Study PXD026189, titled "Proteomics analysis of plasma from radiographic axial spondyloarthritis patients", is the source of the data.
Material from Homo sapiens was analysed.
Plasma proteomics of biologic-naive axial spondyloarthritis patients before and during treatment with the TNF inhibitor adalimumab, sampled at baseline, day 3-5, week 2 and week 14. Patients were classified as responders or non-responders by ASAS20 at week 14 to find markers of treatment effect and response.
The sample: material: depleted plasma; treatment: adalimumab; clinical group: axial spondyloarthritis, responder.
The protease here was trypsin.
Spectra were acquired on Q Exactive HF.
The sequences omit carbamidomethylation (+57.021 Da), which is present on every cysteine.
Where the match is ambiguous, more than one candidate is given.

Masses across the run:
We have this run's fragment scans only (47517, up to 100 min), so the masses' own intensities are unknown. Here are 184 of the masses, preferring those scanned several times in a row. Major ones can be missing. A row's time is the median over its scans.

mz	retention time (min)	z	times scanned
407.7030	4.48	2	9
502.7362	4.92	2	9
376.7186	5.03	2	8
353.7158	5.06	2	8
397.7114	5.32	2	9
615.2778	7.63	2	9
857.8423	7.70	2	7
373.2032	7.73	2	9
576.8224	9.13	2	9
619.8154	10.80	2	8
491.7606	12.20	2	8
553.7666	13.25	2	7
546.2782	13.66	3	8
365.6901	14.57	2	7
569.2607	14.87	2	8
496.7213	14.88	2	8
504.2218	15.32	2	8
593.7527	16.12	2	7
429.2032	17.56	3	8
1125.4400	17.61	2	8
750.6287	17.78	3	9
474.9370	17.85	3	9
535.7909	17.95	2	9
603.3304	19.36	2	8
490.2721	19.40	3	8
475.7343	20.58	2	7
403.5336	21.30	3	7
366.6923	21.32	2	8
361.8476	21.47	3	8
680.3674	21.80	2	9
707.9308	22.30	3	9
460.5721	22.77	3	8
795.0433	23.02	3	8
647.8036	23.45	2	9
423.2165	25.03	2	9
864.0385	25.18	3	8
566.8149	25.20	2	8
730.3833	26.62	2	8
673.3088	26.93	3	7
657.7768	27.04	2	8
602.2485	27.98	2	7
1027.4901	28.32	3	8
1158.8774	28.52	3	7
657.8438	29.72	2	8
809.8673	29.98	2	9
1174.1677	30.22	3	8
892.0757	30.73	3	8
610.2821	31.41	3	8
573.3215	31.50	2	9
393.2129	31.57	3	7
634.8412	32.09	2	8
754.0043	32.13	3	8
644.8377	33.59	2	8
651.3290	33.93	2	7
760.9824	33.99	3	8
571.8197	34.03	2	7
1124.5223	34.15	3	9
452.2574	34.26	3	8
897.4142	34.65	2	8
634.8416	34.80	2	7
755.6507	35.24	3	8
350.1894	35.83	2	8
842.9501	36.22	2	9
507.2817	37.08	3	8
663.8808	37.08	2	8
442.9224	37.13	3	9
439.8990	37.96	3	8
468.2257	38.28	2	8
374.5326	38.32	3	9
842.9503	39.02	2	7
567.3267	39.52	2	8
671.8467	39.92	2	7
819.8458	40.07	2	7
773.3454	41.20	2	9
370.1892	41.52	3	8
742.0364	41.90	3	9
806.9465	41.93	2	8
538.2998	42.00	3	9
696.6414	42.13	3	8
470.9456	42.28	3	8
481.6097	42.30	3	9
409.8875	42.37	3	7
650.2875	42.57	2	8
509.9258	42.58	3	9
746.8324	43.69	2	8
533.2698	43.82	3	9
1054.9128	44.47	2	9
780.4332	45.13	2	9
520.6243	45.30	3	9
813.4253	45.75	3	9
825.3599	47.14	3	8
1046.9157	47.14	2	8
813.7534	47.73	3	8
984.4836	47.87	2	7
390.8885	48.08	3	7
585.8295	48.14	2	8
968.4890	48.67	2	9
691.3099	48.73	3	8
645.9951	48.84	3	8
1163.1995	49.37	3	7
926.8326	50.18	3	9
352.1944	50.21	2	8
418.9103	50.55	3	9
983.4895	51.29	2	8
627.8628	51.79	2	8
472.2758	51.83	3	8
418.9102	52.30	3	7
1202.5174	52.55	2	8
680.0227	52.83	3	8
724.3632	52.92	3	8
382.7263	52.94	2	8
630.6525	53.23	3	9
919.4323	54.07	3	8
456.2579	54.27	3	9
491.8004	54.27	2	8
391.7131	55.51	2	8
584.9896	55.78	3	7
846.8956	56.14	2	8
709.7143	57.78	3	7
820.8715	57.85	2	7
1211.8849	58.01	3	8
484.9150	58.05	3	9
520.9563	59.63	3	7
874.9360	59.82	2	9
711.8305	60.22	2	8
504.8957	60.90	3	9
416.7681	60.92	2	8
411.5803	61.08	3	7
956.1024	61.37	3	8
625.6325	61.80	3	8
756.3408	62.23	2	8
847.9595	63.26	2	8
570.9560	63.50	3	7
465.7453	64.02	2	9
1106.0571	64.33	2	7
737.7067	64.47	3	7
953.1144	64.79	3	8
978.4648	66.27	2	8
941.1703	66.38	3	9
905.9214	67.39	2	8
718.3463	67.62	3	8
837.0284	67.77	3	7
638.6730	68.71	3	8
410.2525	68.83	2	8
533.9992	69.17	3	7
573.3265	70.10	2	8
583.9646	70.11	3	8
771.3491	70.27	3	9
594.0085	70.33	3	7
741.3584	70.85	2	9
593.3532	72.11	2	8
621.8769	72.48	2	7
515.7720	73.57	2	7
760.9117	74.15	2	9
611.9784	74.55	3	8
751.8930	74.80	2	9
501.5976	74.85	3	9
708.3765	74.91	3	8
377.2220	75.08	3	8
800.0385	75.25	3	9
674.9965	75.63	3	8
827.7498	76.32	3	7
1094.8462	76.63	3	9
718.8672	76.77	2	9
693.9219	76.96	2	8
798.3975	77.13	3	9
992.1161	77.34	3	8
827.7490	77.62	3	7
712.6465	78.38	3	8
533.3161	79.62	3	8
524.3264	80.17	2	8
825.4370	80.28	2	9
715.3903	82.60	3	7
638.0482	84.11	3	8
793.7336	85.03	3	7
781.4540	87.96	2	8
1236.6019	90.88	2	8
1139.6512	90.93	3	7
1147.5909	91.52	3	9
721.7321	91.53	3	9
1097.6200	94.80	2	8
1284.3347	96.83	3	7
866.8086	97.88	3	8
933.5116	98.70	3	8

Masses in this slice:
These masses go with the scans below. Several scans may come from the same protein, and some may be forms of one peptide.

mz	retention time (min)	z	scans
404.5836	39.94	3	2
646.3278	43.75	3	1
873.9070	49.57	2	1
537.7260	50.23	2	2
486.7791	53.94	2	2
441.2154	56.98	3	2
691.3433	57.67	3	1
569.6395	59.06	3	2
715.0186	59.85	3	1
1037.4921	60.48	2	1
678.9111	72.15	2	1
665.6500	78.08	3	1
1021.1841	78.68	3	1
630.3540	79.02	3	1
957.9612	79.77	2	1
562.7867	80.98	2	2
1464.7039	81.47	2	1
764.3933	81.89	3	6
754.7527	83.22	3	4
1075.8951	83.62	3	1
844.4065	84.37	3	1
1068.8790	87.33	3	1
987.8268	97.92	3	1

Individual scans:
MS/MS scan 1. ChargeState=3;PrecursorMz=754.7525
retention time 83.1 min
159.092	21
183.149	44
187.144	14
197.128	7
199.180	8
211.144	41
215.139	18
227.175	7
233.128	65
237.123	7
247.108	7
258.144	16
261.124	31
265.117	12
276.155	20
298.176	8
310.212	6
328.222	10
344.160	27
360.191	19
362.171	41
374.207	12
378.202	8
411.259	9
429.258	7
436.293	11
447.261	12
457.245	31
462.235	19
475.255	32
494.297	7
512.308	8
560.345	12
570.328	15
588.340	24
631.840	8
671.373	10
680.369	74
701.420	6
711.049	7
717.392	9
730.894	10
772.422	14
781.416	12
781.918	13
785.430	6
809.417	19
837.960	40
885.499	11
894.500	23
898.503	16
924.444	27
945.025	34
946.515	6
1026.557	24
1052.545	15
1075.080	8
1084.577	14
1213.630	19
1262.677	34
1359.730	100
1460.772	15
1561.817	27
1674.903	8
Ion assignments: 276.155 = y2 +EK, 462.235 = y3 +W, 809.417 = y6 +FSL, 924.444 = y7 +D, 1052.545 = y8 +K, 1262.677 = y10 +PL, 631.840 = y10 2+, 1359.730 = y11 +P, 680.369 = y11 2+, 1460.772 = y12 +T, 730.894 = y12 2+, 1561.817 = y13 +T, 781.416 = y13 2+, 1674.903 = y14 +I, 837.960 = y14 2+, 894.500 = y15 2+ +I, 945.025 = y16 2+ +T, 1026.557 = y17 2+ +Y, 1075.080 = y18 2+ +P, 211.144 = b2 +LP, 374.207 = b3 +Y, 475.255 = b4 +T, 588.340 = b5 +I, 701.420 = b6 +I, 258.144 = y2-H2O, 457.245 = b4-H2O, 570.328 = b5-H2O, 885.499 = b8-H2O, 183.149 = a2, 447.261 = a4, 560.345 = a5, 187.144 = TI-CO internal, 197.128 = TI-H2O internal, 199.180 = II-CO internal, 215.139 = TI internal, 227.175 = II internal, 233.128 = PY-CO internal, 237.123 = YT-CO internal, 247.108 = YT-H2O internal, 261.124 = PY internal, 265.117 = YT internal, 310.212 = TII-H2O internal, 328.222 = TII internal, 344.160 = PYT-H2O internal, 360.191 = YTI-H2O internal, 362.171 = PYT internal, 378.202 = YTI internal, 436.293 = PPLK internal, 159.092 = imm W, 781.918 = y13 2+ iso1
Candidates, best first:
* LPYTIITTPPLKDFSLWEK [firm, 99%]

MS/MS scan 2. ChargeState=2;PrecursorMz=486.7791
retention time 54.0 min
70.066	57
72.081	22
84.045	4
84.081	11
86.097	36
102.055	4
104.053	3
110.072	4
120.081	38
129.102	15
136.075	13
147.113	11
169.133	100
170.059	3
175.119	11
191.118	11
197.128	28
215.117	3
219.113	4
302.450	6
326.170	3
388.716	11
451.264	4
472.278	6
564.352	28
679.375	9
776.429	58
Ion assignments: 175.119 = y1 +R, 451.264 = y3 +YL, 564.352 = y4 +I, 679.375 = y5 +D, 776.429 = y6 +P, 388.716 = y6 2+, 197.128 = b2 +PV, 169.133 = a2, 326.170 = PDI internal, 70.066 = imm P, 72.081 = imm V, 86.097 = imm L/I, 136.075 = imm Y
Candidates, best first:
* PVPDIYLR [firm, 99%]

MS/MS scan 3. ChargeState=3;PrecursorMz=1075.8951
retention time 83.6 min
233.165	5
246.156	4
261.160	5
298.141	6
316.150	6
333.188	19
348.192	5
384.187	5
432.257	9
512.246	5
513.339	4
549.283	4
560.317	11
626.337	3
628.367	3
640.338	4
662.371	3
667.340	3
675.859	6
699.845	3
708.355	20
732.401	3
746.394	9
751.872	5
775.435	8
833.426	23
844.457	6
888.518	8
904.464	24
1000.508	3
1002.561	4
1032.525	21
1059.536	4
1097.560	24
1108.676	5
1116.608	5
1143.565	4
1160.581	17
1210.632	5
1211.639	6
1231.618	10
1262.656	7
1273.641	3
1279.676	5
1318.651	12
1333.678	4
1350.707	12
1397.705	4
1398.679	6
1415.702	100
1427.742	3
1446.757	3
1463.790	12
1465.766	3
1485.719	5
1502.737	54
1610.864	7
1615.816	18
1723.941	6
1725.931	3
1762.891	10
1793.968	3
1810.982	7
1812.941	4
Ion assignments: 246.156 = y2 +AR, 333.188 = y3 +S, 432.257 = y4 +V, 560.317 = y5 +Q, 746.394 = y6 +W, 833.426 = y7 +S, 904.464 = y8 +A, 1032.525 = y9 +Q, 1160.581 = y10 +Q, 1231.618 = y11 +A, 1318.651 = y12 +S, 1415.702 = y13 +P, 708.355 = y13 2+, 1502.737 = y14 +S, 751.872 = y14 2+, 1615.816 = y15 +L, 1762.891 = y16 +F, 513.339 = b5, 628.367 = b6 +D, 775.435 = b7 +F, 888.518 = b8 +L, 1002.561 = b9 +N, 1116.608 = b10 +N, 1279.676 = b11 +Y, 640.338 = b11 2+, 1350.707 = b12 +A, 675.859 = b12 2+, 1463.790 = b13 +L, 732.401 = b13 2+, 1610.864 = b14 +F, 1723.941 = b15 +L, 1810.982 = b16 +S, 1333.678 = b24 2+, 1397.705 = b25 2+ +Q, 1143.565 = y10-NH3, 1398.679 = y13-NH3, 699.845 = y13-NH3 2+, 1485.719 = y14-NH3, 667.340 = b12-NH3 2+, 1446.757 = b13-NH3, 233.165 = FL-CO internal, 261.160 = FL internal, 348.192 = YAL internal, 384.187 = PSAQ internal, 512.246 = PSAQQ internal
Candidates, best first:
* LTGKIDFLNNYALFLSPSAQQASWQVSAR [firm, 99%]

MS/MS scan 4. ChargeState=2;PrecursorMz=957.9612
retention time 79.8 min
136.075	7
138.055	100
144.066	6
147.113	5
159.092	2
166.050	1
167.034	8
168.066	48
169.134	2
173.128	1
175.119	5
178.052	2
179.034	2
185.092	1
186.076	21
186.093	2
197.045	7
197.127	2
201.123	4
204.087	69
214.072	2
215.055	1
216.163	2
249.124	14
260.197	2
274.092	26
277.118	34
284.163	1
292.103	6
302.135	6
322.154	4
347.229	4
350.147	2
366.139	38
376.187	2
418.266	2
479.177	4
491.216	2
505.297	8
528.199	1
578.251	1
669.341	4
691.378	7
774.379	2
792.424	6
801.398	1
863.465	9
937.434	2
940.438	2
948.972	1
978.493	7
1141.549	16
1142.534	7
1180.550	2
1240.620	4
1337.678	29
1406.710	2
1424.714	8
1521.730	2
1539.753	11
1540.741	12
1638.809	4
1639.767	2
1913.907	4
Ion assignments: 147.113 = y1 +K, 260.197 = y2 +L, 347.229 = y3 +S, 418.266 = y4 +A, 505.297 = y5 +S, 691.378 = y6 +W, 792.424 = y7 +T, 863.465 = y8 +A, 978.493 = y9 +N(deam), 1141.549 = y10 +Y, 1240.620 = y11 +V, 1337.678 = y12 +P, 669.341 = y12 2+, 1424.714 = y13 +S, 1539.753 = y14 +D, 1638.809 = y15 +V, 277.118 = b2 +FE, 376.187 = b3 +V, 491.216 = b4 +D, 578.251 = b5 +S, 937.434 = b8 +PVY, 1406.710 = y13-H2O, 1521.730 = y14-H2O, 249.124 = a2, 284.163 = SPV internal, 302.135 = VDS internal, 136.075 = imm Y, 159.092 = imm W
Candidates, best first:
* FEVDSPVYN(deam)ATWSASLK [firm, 99%]

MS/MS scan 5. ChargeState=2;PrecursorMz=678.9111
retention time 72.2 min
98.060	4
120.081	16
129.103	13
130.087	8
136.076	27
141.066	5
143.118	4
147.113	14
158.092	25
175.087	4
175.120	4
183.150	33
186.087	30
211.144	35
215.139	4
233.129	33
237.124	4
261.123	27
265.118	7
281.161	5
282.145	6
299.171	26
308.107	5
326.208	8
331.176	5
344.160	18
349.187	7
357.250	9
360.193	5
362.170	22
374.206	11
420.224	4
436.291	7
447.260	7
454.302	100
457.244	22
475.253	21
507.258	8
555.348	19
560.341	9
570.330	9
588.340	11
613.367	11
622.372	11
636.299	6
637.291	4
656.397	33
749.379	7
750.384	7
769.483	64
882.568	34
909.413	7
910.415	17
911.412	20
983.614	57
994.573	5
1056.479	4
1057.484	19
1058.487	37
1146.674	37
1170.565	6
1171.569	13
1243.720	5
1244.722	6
Compared with scan 1, the neutral mass is about 905.43 Da lighter. Recurring here: scan 1's b2, b3, b4 and b5. Moved by the same mass: that scan's y8 to 147.113 (y1 here), y10 to 357.250 (y3 here), y11 to 454.302 (y4 here), y12 to 555.348 (y5 here), y13 to 656.397 (y6 here).
Ion assignments: 147.113 = y1 +K, 357.250 = y3 +PL, 454.302 = y4 +P, 555.348 = y5 +T, 656.397 = y6 +T, 769.483 = y7 +I, 882.568 = y8 +I, 983.614 = y9 +T, 1146.674 = y10 +Y, 1243.720 = y11 +P, 622.372 = y11 2+, 211.144 = b2 +LP, 374.206 = b3 +Y, 475.253 = b4 +T, 588.340 = b5 +I, 129.103 = y1-H2O, 130.087 = y1-NH3, 436.291 = y4-H2O, 613.367 = y11-H2O 2+, 457.244 = b4-H2O, 570.330 = b5-H2O, 183.150 = a2, 447.260 = a4, 560.341 = a5, 215.139 = TI internal, 233.129 = PY-CO internal, 237.124 = YT-CO internal, 261.123 = PY internal, 265.118 = YT internal, 344.160 = PYT-H2O internal, 362.170 = PYT internal, 136.076 = imm Y, 1244.722 = y11 iso1
Candidates, best first:
* LPYTIITTPPLK [firm, 99%]

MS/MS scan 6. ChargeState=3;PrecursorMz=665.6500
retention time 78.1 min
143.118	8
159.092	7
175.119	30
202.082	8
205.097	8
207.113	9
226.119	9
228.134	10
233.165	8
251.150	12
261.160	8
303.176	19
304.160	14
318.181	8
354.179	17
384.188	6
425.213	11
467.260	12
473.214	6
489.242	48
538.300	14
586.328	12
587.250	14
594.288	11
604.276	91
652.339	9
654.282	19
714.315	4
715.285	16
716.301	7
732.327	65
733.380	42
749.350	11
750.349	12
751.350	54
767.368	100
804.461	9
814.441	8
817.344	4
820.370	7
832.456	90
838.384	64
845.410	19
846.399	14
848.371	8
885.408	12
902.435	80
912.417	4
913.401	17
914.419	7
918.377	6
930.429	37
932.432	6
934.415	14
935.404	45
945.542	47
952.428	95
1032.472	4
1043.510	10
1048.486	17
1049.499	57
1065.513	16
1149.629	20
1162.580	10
Ion assignments: 175.119 = y1 +R, 304.160 = y2 +E, 604.276 = y4 +NW, 751.350 = y5 +F, 838.384 = y6 +S, 952.428 = y7 +N, 1065.513 = y8 +L, 467.260 = b4, 538.300 = b5 +A, 652.339 = b6 +N, 767.368 = b7 +D, 930.429 = b8 +Y, 1043.510 = b9 +L, 473.214 = y3-NH3, 587.250 = y4-NH3, 820.370 = y6-H2O, 934.415 = y7-H2O, 935.404 = y7-NH3, 1048.486 = y8-NH3, 932.432 = y15-H2O 2+, 749.350 = b7-H2O, 750.349 = b7-NH3, 912.417 = b8-H2O, 913.401 = b8-NH3, 902.435 = a8, 202.082 = NS internal, 226.119 = PQ internal, 228.134 = LN internal, 354.179 = PQQ internal, 425.213 = PQQA internal, 654.282 = PQQAND internal, 159.092 = imm W
Candidates, best first:
* LPQQANDYLNSFNWER [firm, 99%]

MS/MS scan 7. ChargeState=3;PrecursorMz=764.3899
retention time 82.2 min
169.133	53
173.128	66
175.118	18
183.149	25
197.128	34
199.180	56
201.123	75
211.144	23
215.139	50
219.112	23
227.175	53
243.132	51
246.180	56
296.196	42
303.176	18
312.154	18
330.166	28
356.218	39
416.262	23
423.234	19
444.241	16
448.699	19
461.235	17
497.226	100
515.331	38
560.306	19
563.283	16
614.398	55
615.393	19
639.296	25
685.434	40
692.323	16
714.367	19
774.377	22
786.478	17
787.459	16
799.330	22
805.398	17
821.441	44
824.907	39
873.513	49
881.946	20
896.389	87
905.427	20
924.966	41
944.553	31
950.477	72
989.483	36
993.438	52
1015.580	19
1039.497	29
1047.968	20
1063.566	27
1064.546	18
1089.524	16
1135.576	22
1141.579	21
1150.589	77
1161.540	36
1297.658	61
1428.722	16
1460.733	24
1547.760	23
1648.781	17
Ion assignments: 246.180 = y2 +VK, 821.441 = y8, 950.477 = y9 +E, 1063.566 = y10 +I, 1150.589 = y11 +S, 1297.658 = y12 +F, 1460.733 = y13 +Y, 1547.760 = y14 +S, 774.377 = y14 2+, 1648.781 = y15 +T, 824.907 = y15 2+, 924.966 = y17 2+ +SL, 989.483 = y18 2+ +E, 1089.524 = y20 2+ +SL, 201.123 = b2 +LS, 1141.579 = b10, 296.196 = b3-H2O, 173.128 = a2, 312.154 = SLE-H2O internal, 330.166 = SLE internal
Candidates, best first:
* LSLESLTSYFSIESSTKGDVK [firm, 99%]

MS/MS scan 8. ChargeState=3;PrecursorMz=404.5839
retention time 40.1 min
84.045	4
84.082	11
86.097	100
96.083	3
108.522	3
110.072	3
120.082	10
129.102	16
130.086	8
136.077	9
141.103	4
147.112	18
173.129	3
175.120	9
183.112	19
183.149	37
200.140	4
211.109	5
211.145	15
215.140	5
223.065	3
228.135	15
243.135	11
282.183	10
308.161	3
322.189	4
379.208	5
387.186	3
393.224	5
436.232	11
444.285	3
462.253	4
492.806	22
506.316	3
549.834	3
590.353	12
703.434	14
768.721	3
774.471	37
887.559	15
Ion assignments: 147.112 = y1 +K, 462.253 = y4 +ESV, 590.353 = y5 +K, 703.434 = y6 +L, 774.471 = y7 +A, 887.559 = y8 +L, 444.285 = y8 2+, 492.806 = y9 2+ +P, 549.834 = y10 2+ +N, 228.135 = b2 +IN, 129.102 = y1-H2O, 130.086 = y1-NH3, 211.109 = b2-NH3, 308.161 = b3-NH3, 200.140 = a2, 183.149 = PL-CO internal, 211.145 = PL internal, 282.183 = PLA internal, 84.045 = imm E-H2O, 84.082 = imm K-NH3, 86.097 = imm L/I
Candidates, best first:
* INPLALKESVK [firm, 99%]

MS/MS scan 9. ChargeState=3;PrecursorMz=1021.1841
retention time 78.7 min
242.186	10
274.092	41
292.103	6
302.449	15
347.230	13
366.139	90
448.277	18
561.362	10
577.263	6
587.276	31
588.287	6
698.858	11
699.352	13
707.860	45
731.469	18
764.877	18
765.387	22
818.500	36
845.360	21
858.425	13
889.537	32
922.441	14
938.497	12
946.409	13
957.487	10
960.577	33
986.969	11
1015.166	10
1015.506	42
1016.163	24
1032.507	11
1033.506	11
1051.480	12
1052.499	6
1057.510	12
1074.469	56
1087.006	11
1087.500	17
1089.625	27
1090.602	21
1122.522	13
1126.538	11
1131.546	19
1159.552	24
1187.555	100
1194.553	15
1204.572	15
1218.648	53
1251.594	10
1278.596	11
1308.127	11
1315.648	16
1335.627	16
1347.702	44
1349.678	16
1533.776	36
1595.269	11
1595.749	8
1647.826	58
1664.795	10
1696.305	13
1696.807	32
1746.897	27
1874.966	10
Ion assignments: 347.230 = y3 +SLK, 448.277 = y4 +T, 561.362 = y5 +L, 731.469 = y7 +GL, 818.500 = y8 +S, 889.537 = y9 +A, 960.577 = y10 +A, 1089.625 = y11 +E, 1218.648 = y12 +E, 1347.702 = y13 +E, 1533.776 = y14 +W, 1647.826 = y15 +N, 1746.897 = y16 +V, 1874.966 = y17 +K, 587.276 = b5, 845.360 = b7 +EE, 946.409 = b8 +T, 1074.469 = b9 +Q, 1187.555 = b10 +I, 1315.648 = b11 +K, 707.860 = b12 2+ +V, 764.877 = b13 2+ +N, 922.441 = b15 2+ +WE, 986.969 = b16 2+ +E, 1051.480 = b17 2+ +E, 1087.006 = b18 2+ +A, 1122.522 = b19 2+ +A, 1194.553 = b21 2+ +SG, 242.186 = y2-H2O, 698.858 = b12-H2O 2+, 699.352 = b12-NH3 2+, 1696.807 = b14-H2O, 1159.552 = a10, 1015.166 = parent-H2O 3+, 1015.506 = parent-NH3 3+, 1087.500 = b18 2+ iso1
Candidates, best first:
* VRESDEETQIKVNWEEEAASGLLTSLK [firm, 99%]

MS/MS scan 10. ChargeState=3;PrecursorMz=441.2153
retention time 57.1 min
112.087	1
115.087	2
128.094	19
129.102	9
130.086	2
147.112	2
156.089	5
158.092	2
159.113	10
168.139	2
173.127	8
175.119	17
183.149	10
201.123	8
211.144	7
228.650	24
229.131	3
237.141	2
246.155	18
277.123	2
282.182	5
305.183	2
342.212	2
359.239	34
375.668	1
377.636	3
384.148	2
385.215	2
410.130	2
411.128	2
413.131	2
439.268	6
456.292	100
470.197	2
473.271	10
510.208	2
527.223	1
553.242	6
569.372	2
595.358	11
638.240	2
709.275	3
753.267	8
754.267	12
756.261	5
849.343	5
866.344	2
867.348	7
Ion assignments: 175.119 = y1 +R, 246.155 = y2 +A, 359.239 = y3 +L, 456.292 = y4 +P, 228.650 = y4 2+, 569.372 = y5 +I, 638.240 = b5, 753.267 = b6 +D, 866.344 = b7 +I, 158.092 = y1-NH3, 229.131 = y2-NH3, 342.212 = y3-NH3, 439.268 = y4-NH3, 201.123 = a2, 183.149 = IP-CO internal, 211.144 = IP internal, 282.182 = PLA internal, 112.087 = imm R-NH3
Candidates, best first:
* DLKVEDIPLAR + an iron(III) ion in place of three protons (+52.911 Da) (site open) [good, 90%]

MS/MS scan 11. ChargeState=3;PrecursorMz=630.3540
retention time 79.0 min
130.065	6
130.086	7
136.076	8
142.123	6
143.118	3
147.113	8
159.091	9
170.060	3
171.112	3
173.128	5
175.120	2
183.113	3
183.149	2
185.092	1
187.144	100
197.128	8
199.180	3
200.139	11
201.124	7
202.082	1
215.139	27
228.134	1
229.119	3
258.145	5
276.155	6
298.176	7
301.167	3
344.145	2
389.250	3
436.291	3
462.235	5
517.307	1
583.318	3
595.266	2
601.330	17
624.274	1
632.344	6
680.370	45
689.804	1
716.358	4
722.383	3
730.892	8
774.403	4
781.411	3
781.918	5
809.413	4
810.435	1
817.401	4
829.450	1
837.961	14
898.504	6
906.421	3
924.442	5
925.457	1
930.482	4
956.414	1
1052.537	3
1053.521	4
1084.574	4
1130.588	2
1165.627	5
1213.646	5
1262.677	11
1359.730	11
Against scan 1, the neutral mass is about 373.20 Da lighter. The peaks in common include scan 1's y7, y8, y10, y11, y11 2+, y12 2+, y13 2+ and y14 2+. Shifted by that mass: that scan's b5 to 215.139 (b2 here).
Ion assignments: 147.113 = y1 +K, 276.155 = y2 +E, 462.235 = y3 +W, 809.413 = y6 +FSL, 924.442 = y7 +D, 1052.537 = y8 +K, 1165.627 = y9 +L, 583.318 = y9 2+, 1262.677 = y10 +P, 1359.730 = y11 +P, 680.370 = y11 2+, 730.892 = y12 2+ +T, 781.411 = y13 2+ +T, 837.961 = y14 2+ +I, 215.139 = b2 +TI, 130.086 = y1-NH3, 258.145 = y2-H2O, 722.383 = y12-NH3 2+, 829.450 = y14-NH3 2+, 197.128 = b2-H2O, 187.144 = a2, 173.128 = SL-CO internal, 183.113 = SL-H2O internal, 201.124 = SL internal, 436.291 = PPLK internal, 601.330 = PLKDF internal, 159.091 = imm W, 781.918 = y13 2+ iso1
Candidates, best first:
* TIITTPPLKDFSLWEK [firm, 99%]

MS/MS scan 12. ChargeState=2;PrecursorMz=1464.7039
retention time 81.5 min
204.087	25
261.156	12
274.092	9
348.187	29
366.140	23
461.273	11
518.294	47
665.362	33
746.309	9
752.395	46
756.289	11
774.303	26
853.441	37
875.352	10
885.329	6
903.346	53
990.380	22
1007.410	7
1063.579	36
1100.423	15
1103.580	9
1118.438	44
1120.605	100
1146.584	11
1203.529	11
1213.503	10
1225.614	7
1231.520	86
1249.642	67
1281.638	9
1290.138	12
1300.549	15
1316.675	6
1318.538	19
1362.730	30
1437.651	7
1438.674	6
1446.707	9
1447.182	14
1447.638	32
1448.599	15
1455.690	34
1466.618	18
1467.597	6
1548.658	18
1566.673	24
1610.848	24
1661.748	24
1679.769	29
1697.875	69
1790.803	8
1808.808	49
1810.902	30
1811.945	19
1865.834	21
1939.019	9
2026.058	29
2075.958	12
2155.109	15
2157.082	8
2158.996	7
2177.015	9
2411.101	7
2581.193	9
Ion assignments: 261.156 = y2 +NK, 348.187 = y3 +S, 461.273 = y4 +L, 518.294 = y5 +G, 665.362 = y6 +F, 752.395 = y7 +S, 853.441 = y8 +T, 1063.579 = y10 +PL, 1120.605 = y11 +G, 1249.642 = y12 +E, 1362.730 = y13 +I, 1610.848 = y15 +FT, 1697.875 = y16 +S, 1939.019 = y18 +QI, 2026.058 = y19 +S, 2155.109 = y20 +E, 1146.584 = y21 2+ +H, 1225.614 = y23 2+ +GT, 1290.138 = y24 2+ +E, 774.303 = b7, 903.346 = b8 +E, 990.380 = b9 +S, 1118.438 = b10 +Q, 1231.520 = b11 +I, 1566.673 = b14 +SFT, 1679.769 = b15 +I, 1808.808 = b16 +E, 1865.834 = b17 +G, 2075.958 = b19 +PL, 2177.015 = b20 +T, 2411.101 = b22 +SF, 2581.193 = b24 +GL, 1103.580 = y11-NH3, 1281.638 = y24-NH3 2+, 756.289 = b7-H2O, 885.329 = b8-H2O, 1100.423 = b10-H2O, 1213.503 = b11-H2O, 1300.549 = b12-H2O, 1448.599 = b13-NH3, 1548.658 = b14-H2O, 1661.748 = b15-H2O, 1790.803 = b16-H2O, 2158.996 = b20-H2O, 746.309 = a7, 875.352 = a8, 1203.529 = a11, 1455.690 = parent-H2O 2+
Candidates, best first:
* FSDEGTHESQISFTIEGPLTSFGLSNK [firm, 99%]

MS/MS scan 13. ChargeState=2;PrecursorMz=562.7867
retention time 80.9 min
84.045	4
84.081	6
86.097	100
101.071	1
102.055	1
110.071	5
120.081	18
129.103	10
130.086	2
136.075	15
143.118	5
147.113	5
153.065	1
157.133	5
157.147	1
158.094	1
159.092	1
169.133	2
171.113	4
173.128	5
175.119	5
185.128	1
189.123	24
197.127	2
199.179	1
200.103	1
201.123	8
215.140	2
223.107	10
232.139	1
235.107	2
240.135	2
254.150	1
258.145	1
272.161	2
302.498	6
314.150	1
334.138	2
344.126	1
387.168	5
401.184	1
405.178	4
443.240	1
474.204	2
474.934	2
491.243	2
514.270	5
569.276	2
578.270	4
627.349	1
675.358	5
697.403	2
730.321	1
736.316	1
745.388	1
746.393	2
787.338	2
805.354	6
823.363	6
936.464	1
Ion assignments: 189.123 = y2 +LG, 171.113 = b2 +AV, 258.145 = b3 +S, 405.178 = b4 +M(ox), 823.363 = b8, 240.135 = b3-H2O, 387.168 = b4-H2O, 805.354 = b8-H2O, 143.118 = a2, 173.128 = SI-CO internal, 201.123 = SI internal, 235.107 = SF internal, 86.097 = imm L/I, 120.081 = imm F
Candidates, best first:
* AVSM(ox)PSFSILG [firm, 99%]

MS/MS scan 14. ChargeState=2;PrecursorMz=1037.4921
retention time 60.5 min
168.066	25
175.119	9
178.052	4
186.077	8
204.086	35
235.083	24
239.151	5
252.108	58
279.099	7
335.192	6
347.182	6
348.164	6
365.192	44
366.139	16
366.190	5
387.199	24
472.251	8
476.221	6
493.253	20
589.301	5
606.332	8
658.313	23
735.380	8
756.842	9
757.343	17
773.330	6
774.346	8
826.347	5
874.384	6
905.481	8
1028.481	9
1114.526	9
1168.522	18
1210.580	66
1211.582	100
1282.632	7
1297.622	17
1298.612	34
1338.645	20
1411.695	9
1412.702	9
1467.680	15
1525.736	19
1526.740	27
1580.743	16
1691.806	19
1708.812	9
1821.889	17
Ion assignments: 335.192 = y3 +TSK, 472.251 = y4 +H, 658.313 = y6 +GE, 773.330 = y7 +N(deam), 874.384 = y8 +T, 1168.522 = y10 +FF, 1338.645 = y12 +GL, 1467.680 = y13 +E, 1580.743 = y14 +L, 1708.812 = y15 +Q, 1821.889 = y16 +L, 252.108 = b2 +NH, 365.192 = b3 +L, 493.253 = b4 +Q, 606.332 = b5 +L, 735.380 = b6 +E, 905.481 = b8 +GL, 1691.806 = y15-NH3, 235.083 = b2-NH3, 347.182 = b3-H2O, 348.164 = b3-NH3, 476.221 = b4-NH3, 589.301 = b5-NH3, 1028.481 = parent-NH3 2+
Candidates, best first:
* NHLQLEGLFFTN(deam)GEHTSK with an M+1 precursor [good, 90%]

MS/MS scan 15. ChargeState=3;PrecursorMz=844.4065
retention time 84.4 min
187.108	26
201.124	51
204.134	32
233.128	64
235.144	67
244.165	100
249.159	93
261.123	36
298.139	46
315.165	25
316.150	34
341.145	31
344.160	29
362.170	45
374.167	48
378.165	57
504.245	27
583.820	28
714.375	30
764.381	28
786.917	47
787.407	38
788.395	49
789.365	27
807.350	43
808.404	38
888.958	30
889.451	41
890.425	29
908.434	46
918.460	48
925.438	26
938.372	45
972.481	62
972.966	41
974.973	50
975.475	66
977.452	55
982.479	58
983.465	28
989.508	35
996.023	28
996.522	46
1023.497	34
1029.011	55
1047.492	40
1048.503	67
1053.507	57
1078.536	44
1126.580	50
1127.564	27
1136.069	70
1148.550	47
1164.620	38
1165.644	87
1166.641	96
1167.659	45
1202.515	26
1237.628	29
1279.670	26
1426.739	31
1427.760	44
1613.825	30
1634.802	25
Ion assignments: 788.395 = y7, 889.451 = y8 +T, 1047.492 = y10 +AS, 1148.550 = y11 +T, 1634.802 = y15, 316.150 = b3 +N(deam)SL, 908.434 = y17-H2O 2+, 298.139 = b3-H2O, 975.475 = b9-H2O, 1048.503 = y10 iso1
Candidates, best first:
* N(deam)SLFFSAQPFEITASTNNEGNLK with an M+1 precursor [tentative, 60%]
* another sequence or form [tentative, 40%]

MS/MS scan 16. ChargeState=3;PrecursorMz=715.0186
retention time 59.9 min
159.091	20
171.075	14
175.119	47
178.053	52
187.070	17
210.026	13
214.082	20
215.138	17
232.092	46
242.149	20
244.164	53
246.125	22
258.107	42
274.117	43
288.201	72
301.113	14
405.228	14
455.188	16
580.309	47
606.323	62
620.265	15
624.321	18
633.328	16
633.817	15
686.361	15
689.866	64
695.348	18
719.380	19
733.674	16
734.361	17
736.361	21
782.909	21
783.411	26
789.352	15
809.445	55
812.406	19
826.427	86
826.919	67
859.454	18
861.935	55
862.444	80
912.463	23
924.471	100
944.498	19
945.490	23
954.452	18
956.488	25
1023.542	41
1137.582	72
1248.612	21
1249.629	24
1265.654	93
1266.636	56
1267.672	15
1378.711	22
Ion assignments: 175.119 = y1 +R, 288.201 = y2 +I, 580.309 = y4 +YQ(deam), 809.445 = y6 +TK, 405.228 = y6 2+, 924.471 = y7 +D, 1023.542 = y8 +V, 1137.582 = y9 +N, 1265.654 = y10 +Q, 633.328 = y10 2+, 1378.711 = y11 +I, 689.866 = y11 2+, 782.909 = y12 2+ +W, 826.427 = y13 2+ +S, 861.935 = y14 2+ +A, 912.463 = y15 2+ +T, 232.092 = b3 +SGS, 1248.612 = y10-NH3, 624.321 = y10-H2O 2+, 214.082 = b3-H2O, 301.113 = b4-H2O, 242.149 = IQ internal, 274.117 = SW internal, 159.091 = imm W, 783.411 = y12 2+ iso1, 862.444 = y14 2+ iso1
Candidates, best first:
* SGSSTASWIQNVDTKYQ(deam)IR with an M+1 precursor [good, 90%]

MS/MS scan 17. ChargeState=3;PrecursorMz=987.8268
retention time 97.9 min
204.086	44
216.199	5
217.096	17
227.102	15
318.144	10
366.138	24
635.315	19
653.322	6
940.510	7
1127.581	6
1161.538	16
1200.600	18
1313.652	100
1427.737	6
Ion assignments: 653.322 = y5, 1313.652 = y11, 1200.600 = y20 2+, 635.315 = y5-H2O, 217.096 = b2-H2O, 318.144 = b3-H2O, 227.102 = PE internal
Candidates, best first:
* FSTPEFTILNTFHIPSFTIDFVEMK [tentative, 60%]
* another sequence or form [tentative, 40%]

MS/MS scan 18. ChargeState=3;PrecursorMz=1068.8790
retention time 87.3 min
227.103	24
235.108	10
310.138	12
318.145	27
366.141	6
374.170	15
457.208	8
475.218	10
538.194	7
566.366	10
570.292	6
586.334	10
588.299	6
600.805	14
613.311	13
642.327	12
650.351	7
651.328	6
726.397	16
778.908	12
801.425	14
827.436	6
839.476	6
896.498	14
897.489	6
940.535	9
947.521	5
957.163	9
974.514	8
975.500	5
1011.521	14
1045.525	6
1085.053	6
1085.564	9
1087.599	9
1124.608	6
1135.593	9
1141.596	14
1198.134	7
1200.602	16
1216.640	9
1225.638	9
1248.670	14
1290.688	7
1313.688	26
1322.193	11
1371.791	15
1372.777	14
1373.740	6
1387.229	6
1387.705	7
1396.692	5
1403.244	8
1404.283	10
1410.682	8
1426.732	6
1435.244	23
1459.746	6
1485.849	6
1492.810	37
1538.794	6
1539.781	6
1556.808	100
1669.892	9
Ion assignments: 650.351 = y5, 896.498 = y7 +FV, 1011.521 = y8 +D, 1124.608 = y9 +I, 1225.638 = y10 +T, 1459.746 = y12 +SF, 1556.808 = y13 +P, 778.908 = y13 2+, 1669.892 = y14 +I, 1085.053 = y18 2+, 1141.596 = y19 2+ +L, 1198.134 = y20 2+ +I, 1248.670 = y21 2+ +T, 1322.193 = y22 2+ +F, 1435.244 = y24 2+ +PE, 957.163 = y24 3+, 235.108 = b2 +FS, 947.521 = y8-CH4SO, 1492.810 = y13-CH4SO, 1538.794 = y13-H2O, 1539.781 = y13-NH3, 1313.688 = y22-NH3 2+, 1403.244 = y24-CH4SO 2+, 1426.732 = y24-NH3 2+, 318.145 = b3-H2O, 227.103 = PE internal, 374.170 = PEF internal, 475.218 = TPEF internal, 588.299 = PEFTI internal, 1085.564 = y18 2+ iso1
Candidates, best first:
* FSTPEFTILNTFHIPSFTIDFVEM(ox)KVK [firm, 99%]

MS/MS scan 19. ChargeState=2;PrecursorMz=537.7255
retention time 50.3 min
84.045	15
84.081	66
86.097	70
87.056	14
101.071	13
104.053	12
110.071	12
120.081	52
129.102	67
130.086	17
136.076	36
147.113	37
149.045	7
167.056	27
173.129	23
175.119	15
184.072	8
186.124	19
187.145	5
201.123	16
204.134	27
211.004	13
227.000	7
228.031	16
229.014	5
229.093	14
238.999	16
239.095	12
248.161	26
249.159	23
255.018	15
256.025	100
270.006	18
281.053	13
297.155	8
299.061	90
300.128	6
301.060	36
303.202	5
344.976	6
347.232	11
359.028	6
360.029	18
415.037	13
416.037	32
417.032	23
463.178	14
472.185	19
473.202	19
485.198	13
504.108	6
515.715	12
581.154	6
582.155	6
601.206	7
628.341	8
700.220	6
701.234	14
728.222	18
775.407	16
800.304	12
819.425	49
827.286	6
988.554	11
Ion assignments: 147.113 = y1 +K, 248.161 = y2 +T, 347.232 = y3 +V, 229.093 = b2 +NN, 300.128 = b3 +A, 581.154 = b5 +LD(fe), 728.222 = b6 +F, 827.286 = b7 +V, 129.102 = y1-H2O, 130.086 = y1-NH3, 472.185 = y8-NH3 2+, 87.056 = a1, 84.081 = imm K-NH3, 86.097 = imm L/I, 120.081 = imm F
Candidates, best first:
* NNALDFVTK with an iron(III) ion in place of three protons (+52.911 Da) (unlocalised) [fair, 65%]
* another sequence or form [speculative, 35%]

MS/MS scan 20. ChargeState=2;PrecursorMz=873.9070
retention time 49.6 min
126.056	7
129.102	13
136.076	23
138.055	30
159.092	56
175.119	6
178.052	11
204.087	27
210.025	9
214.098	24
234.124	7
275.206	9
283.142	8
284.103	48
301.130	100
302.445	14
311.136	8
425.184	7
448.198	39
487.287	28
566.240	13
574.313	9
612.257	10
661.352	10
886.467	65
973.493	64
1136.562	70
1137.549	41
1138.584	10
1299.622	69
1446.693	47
Ion assignments: 275.206 = y2 +KK, 487.287 = y4 +PD, 574.313 = y5 +S, 661.352 = y6 +S, 886.467 = y8 +PQ, 973.493 = y9 +S, 1136.562 = y10 +Y, 1299.622 = y11 +Y, 1446.693 = y12 +F, 301.130 = b2 +WN, 448.198 = b3 +F, 129.102 = y1-H2O, 284.103 = b2-NH3, 425.184 = NFY internal, 136.076 = imm Y, 159.092 = imm W
Candidates, best first:
* WNFYYSPQSSPDKK [firm, 99%]

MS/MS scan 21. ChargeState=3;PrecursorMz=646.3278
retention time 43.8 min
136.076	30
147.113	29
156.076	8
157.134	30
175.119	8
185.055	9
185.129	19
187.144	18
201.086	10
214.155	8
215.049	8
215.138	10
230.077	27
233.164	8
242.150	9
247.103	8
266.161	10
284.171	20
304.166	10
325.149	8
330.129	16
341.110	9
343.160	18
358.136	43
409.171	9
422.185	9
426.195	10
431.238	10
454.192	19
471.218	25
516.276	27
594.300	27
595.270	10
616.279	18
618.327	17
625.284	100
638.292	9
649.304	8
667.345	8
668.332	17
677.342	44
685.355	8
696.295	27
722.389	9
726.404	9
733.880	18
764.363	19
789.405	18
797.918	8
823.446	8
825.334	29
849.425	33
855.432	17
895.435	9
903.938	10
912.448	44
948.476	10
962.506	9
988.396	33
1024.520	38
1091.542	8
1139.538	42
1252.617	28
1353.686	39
Ion assignments: 147.113 = y1 +K, 284.171 = y2 +H, 431.238 = y3 +F, 594.300 = y4 +Y, 722.389 = y5 +K, 823.446 = y6 +T, 1024.520 = y8 +SN, 1139.538 = y9 +D, 1252.617 = y10 +L, 1353.686 = y11 +T, 677.342 = y11 2+, 733.880 = y12 2+ +L, 797.918 = y13 2+ +Q, 855.432 = y14 2+ +N(deam), 912.448 = y15 2+ +N, 343.160 = b3 +INN(deam), 471.218 = b4 +Q, 685.355 = b6 +LT, 266.161 = y2-H2O, 789.405 = y13-NH3 2+, 903.938 = y15-NH3 2+, 325.149 = b3-H2O, 454.192 = b4-NH3, 667.345 = b6-H2O, 668.332 = b6-NH3, 895.435 = b8-H2O, 187.144 = LT-CO internal, 214.155 = QL-CO internal, 215.138 = LT internal, 230.077 = NN(deam) internal, 242.150 = QL internal, 358.136 = NN(deam)Q internal, 136.076 = imm Y
Candidates, best first:
* INN(deam)QLTLDSNTKYFHK [fair, 65%]
* IN(deam)NQLTLDSNTKYFHK [speculative, 30%]

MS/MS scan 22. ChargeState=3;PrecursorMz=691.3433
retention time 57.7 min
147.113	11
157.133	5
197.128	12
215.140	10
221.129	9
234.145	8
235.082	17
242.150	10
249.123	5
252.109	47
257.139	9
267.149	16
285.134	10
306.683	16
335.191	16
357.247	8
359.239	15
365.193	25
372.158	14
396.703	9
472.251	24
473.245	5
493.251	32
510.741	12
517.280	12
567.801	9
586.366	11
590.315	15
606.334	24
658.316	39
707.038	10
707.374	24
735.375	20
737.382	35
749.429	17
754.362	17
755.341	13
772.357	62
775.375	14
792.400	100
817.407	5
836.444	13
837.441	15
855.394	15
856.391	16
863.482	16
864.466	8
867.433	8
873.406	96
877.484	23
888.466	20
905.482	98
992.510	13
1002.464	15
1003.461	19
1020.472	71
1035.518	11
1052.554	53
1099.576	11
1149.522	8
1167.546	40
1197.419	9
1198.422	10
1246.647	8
Ion assignments: 147.113 = y1 +K, 234.145 = y2 +S, 335.191 = y3 +T, 472.251 = y4 +H, 658.316 = y6 +GE, 772.357 = y7 +N, 873.406 = y8 +T, 1020.472 = y9 +F, 510.741 = y9 2+, 1167.546 = y10 +F, 252.109 = b2 +NH, 365.193 = b3 +L, 493.251 = b4 +Q, 606.334 = b5 +L, 735.375 = b6 +E, 792.400 = b7 +G, 396.703 = b7 2+, 905.482 = b8 +L, 1052.554 = b9 +F, 855.394 = y8-H2O, 1002.464 = y9-H2O, 1149.522 = y10-H2O, 235.082 = b2-NH3, 775.375 = b7-NH3, 1035.518 = b9-NH3, 877.484 = a8, 221.129 = FT-CO internal, 242.150 = LQ internal, 249.123 = FT internal, 856.391 = y8-H2O iso1
Candidates, best first:
* NHLQLEGLFFTNGEHTSK [firm, 99%]

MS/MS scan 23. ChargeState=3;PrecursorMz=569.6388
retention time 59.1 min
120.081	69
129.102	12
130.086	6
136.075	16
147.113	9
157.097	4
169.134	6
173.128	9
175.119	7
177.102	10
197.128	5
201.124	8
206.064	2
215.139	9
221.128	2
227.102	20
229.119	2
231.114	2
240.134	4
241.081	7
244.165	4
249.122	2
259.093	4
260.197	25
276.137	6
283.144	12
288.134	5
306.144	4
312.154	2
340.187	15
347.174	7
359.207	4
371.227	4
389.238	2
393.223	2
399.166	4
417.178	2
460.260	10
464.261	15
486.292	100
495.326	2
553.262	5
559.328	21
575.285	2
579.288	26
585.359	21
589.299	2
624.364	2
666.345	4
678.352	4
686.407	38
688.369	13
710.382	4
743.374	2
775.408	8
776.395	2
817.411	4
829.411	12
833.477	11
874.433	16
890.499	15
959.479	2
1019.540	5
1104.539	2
Ion assignments: 147.113 = y1 +K, 260.197 = y2 +I, 389.238 = y3 +E, 486.292 = y4 +P, 585.359 = y5 +V, 686.407 = y6 +T, 833.477 = y7 +F, 890.499 = y8 +G, 1019.540 = y9 +Q(deam), 276.137 = b2 +M(ox)K, 347.174 = b3 +A, 460.260 = b4 +L, 559.328 = b5 +V, 688.369 = b6 +E, 817.411 = b7 +Q(deam), 874.433 = b8 +G, 129.102 = y1-H2O, 130.086 = y1-NH3, 371.227 = y3-H2O, 495.326 = b5-CH4SO, 1104.539 = b10-H2O, 553.262 = b10-NH3 2+, 169.134 = VP-CO internal, 173.128 = TV-CO internal, 197.128 = VP internal, 201.124 = TV internal, 221.128 = FT-CO internal, 227.102 = PE internal, 229.119 = VE internal, 231.114 = FT-H2O internal, 241.081 = EQ(deam)-H2O internal, 249.122 = FT internal, 259.093 = EQ(deam) internal, 288.134 = GFT-H2O internal, 306.144 = GFT internal, 340.187 = PEI internal, 120.081 = imm F
Candidates, best first:
* M(ox)KALVEQ(deam)GFTVPEIK [firm, 99%]

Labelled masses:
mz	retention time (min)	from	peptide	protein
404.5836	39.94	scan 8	INPLALKESVK	APOB
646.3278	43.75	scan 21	INN(deam)QLTLDSNTKYFHK (site uncertain)	APOB
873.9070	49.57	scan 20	WNFYYSPQSSPDKK	APOB
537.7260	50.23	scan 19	NNALDFVTK + an iron(III) ion in place of three protons (+52.911 Da) (site open) (uncertain)	APOB, if the peptide is right
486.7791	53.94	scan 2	PVPDIYLR	APOB
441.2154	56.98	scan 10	DLKVEDIPLAR with an iron(III) ion in place of three protons (+52.911 Da) (unlocalised)	APOB
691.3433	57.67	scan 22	NHLQLEGLFFTNGEHTSK	APOB
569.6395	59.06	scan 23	M(ox)KALVEQ(deam)GFTVPEIK	APOB
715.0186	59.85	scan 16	SGSSTASWIQNVDTKYQ(deam)IR with an M+1 precursor	APOB
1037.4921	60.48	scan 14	NHLQLEGLFFTN(deam)GEHTSK with an M+1 precursor	APOB
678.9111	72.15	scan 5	LPYTIITTPPLK	APOB
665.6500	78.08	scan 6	LPQQANDYLNSFNWER	APOB
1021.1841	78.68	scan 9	VRESDEETQIKVNWEEEAASGLLTSLK	APOB
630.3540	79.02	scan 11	TIITTPPLKDFSLWEK	APOB
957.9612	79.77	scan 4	FEVDSPVYN(deam)ATWSASLK	APOB
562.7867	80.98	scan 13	AVSM(ox)PSFSILG	APOB
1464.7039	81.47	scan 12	FSDEGTHESQISFTIEGPLTSFGLSNK	APOB
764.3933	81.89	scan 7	LSLESLTSYFSIESSTKGDVK	APOB
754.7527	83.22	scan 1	LPYTIITTPPLKDFSLWEK	APOB
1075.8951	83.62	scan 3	LTGKIDFLNNYALFLSPSAQQASWQVSAR	APOB
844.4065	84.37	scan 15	N(deam)SLFFSAQPFEITASTNNEGNLK with an M+1 precursor (uncertain)	APOB, if the peptide is right
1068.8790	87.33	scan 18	FSTPEFTILNTFHIPSFTIDFVEM(ox)KVK	APOB
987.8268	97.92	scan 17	FSTPEFTILNTFHIPSFTIDFVEMK (uncertain)	APOB, if the peptide is right

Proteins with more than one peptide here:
- Scans 1, 2, 3, 4, 5, 6, 7, 8, 9, 10, 11, 12, 13, 14, 16, 18, 20, 21, 22 and 23: 19 peptides of Apolipoprotein B-100 (APOB, P04114). These scans cover residues 2118-2133, 2241-2259, 2577-2591, 2645-2671, 2687-2705, 2819-2829, 2877-2892, 2936-2962, 3064-3092, 3137-3155, 3277-3287, 3481-3501, 3569-3586, 3887-3903, 4022-4035 and 4045-4071 of its 4563 residues. Scans 15, 17 and 19 may belong here too.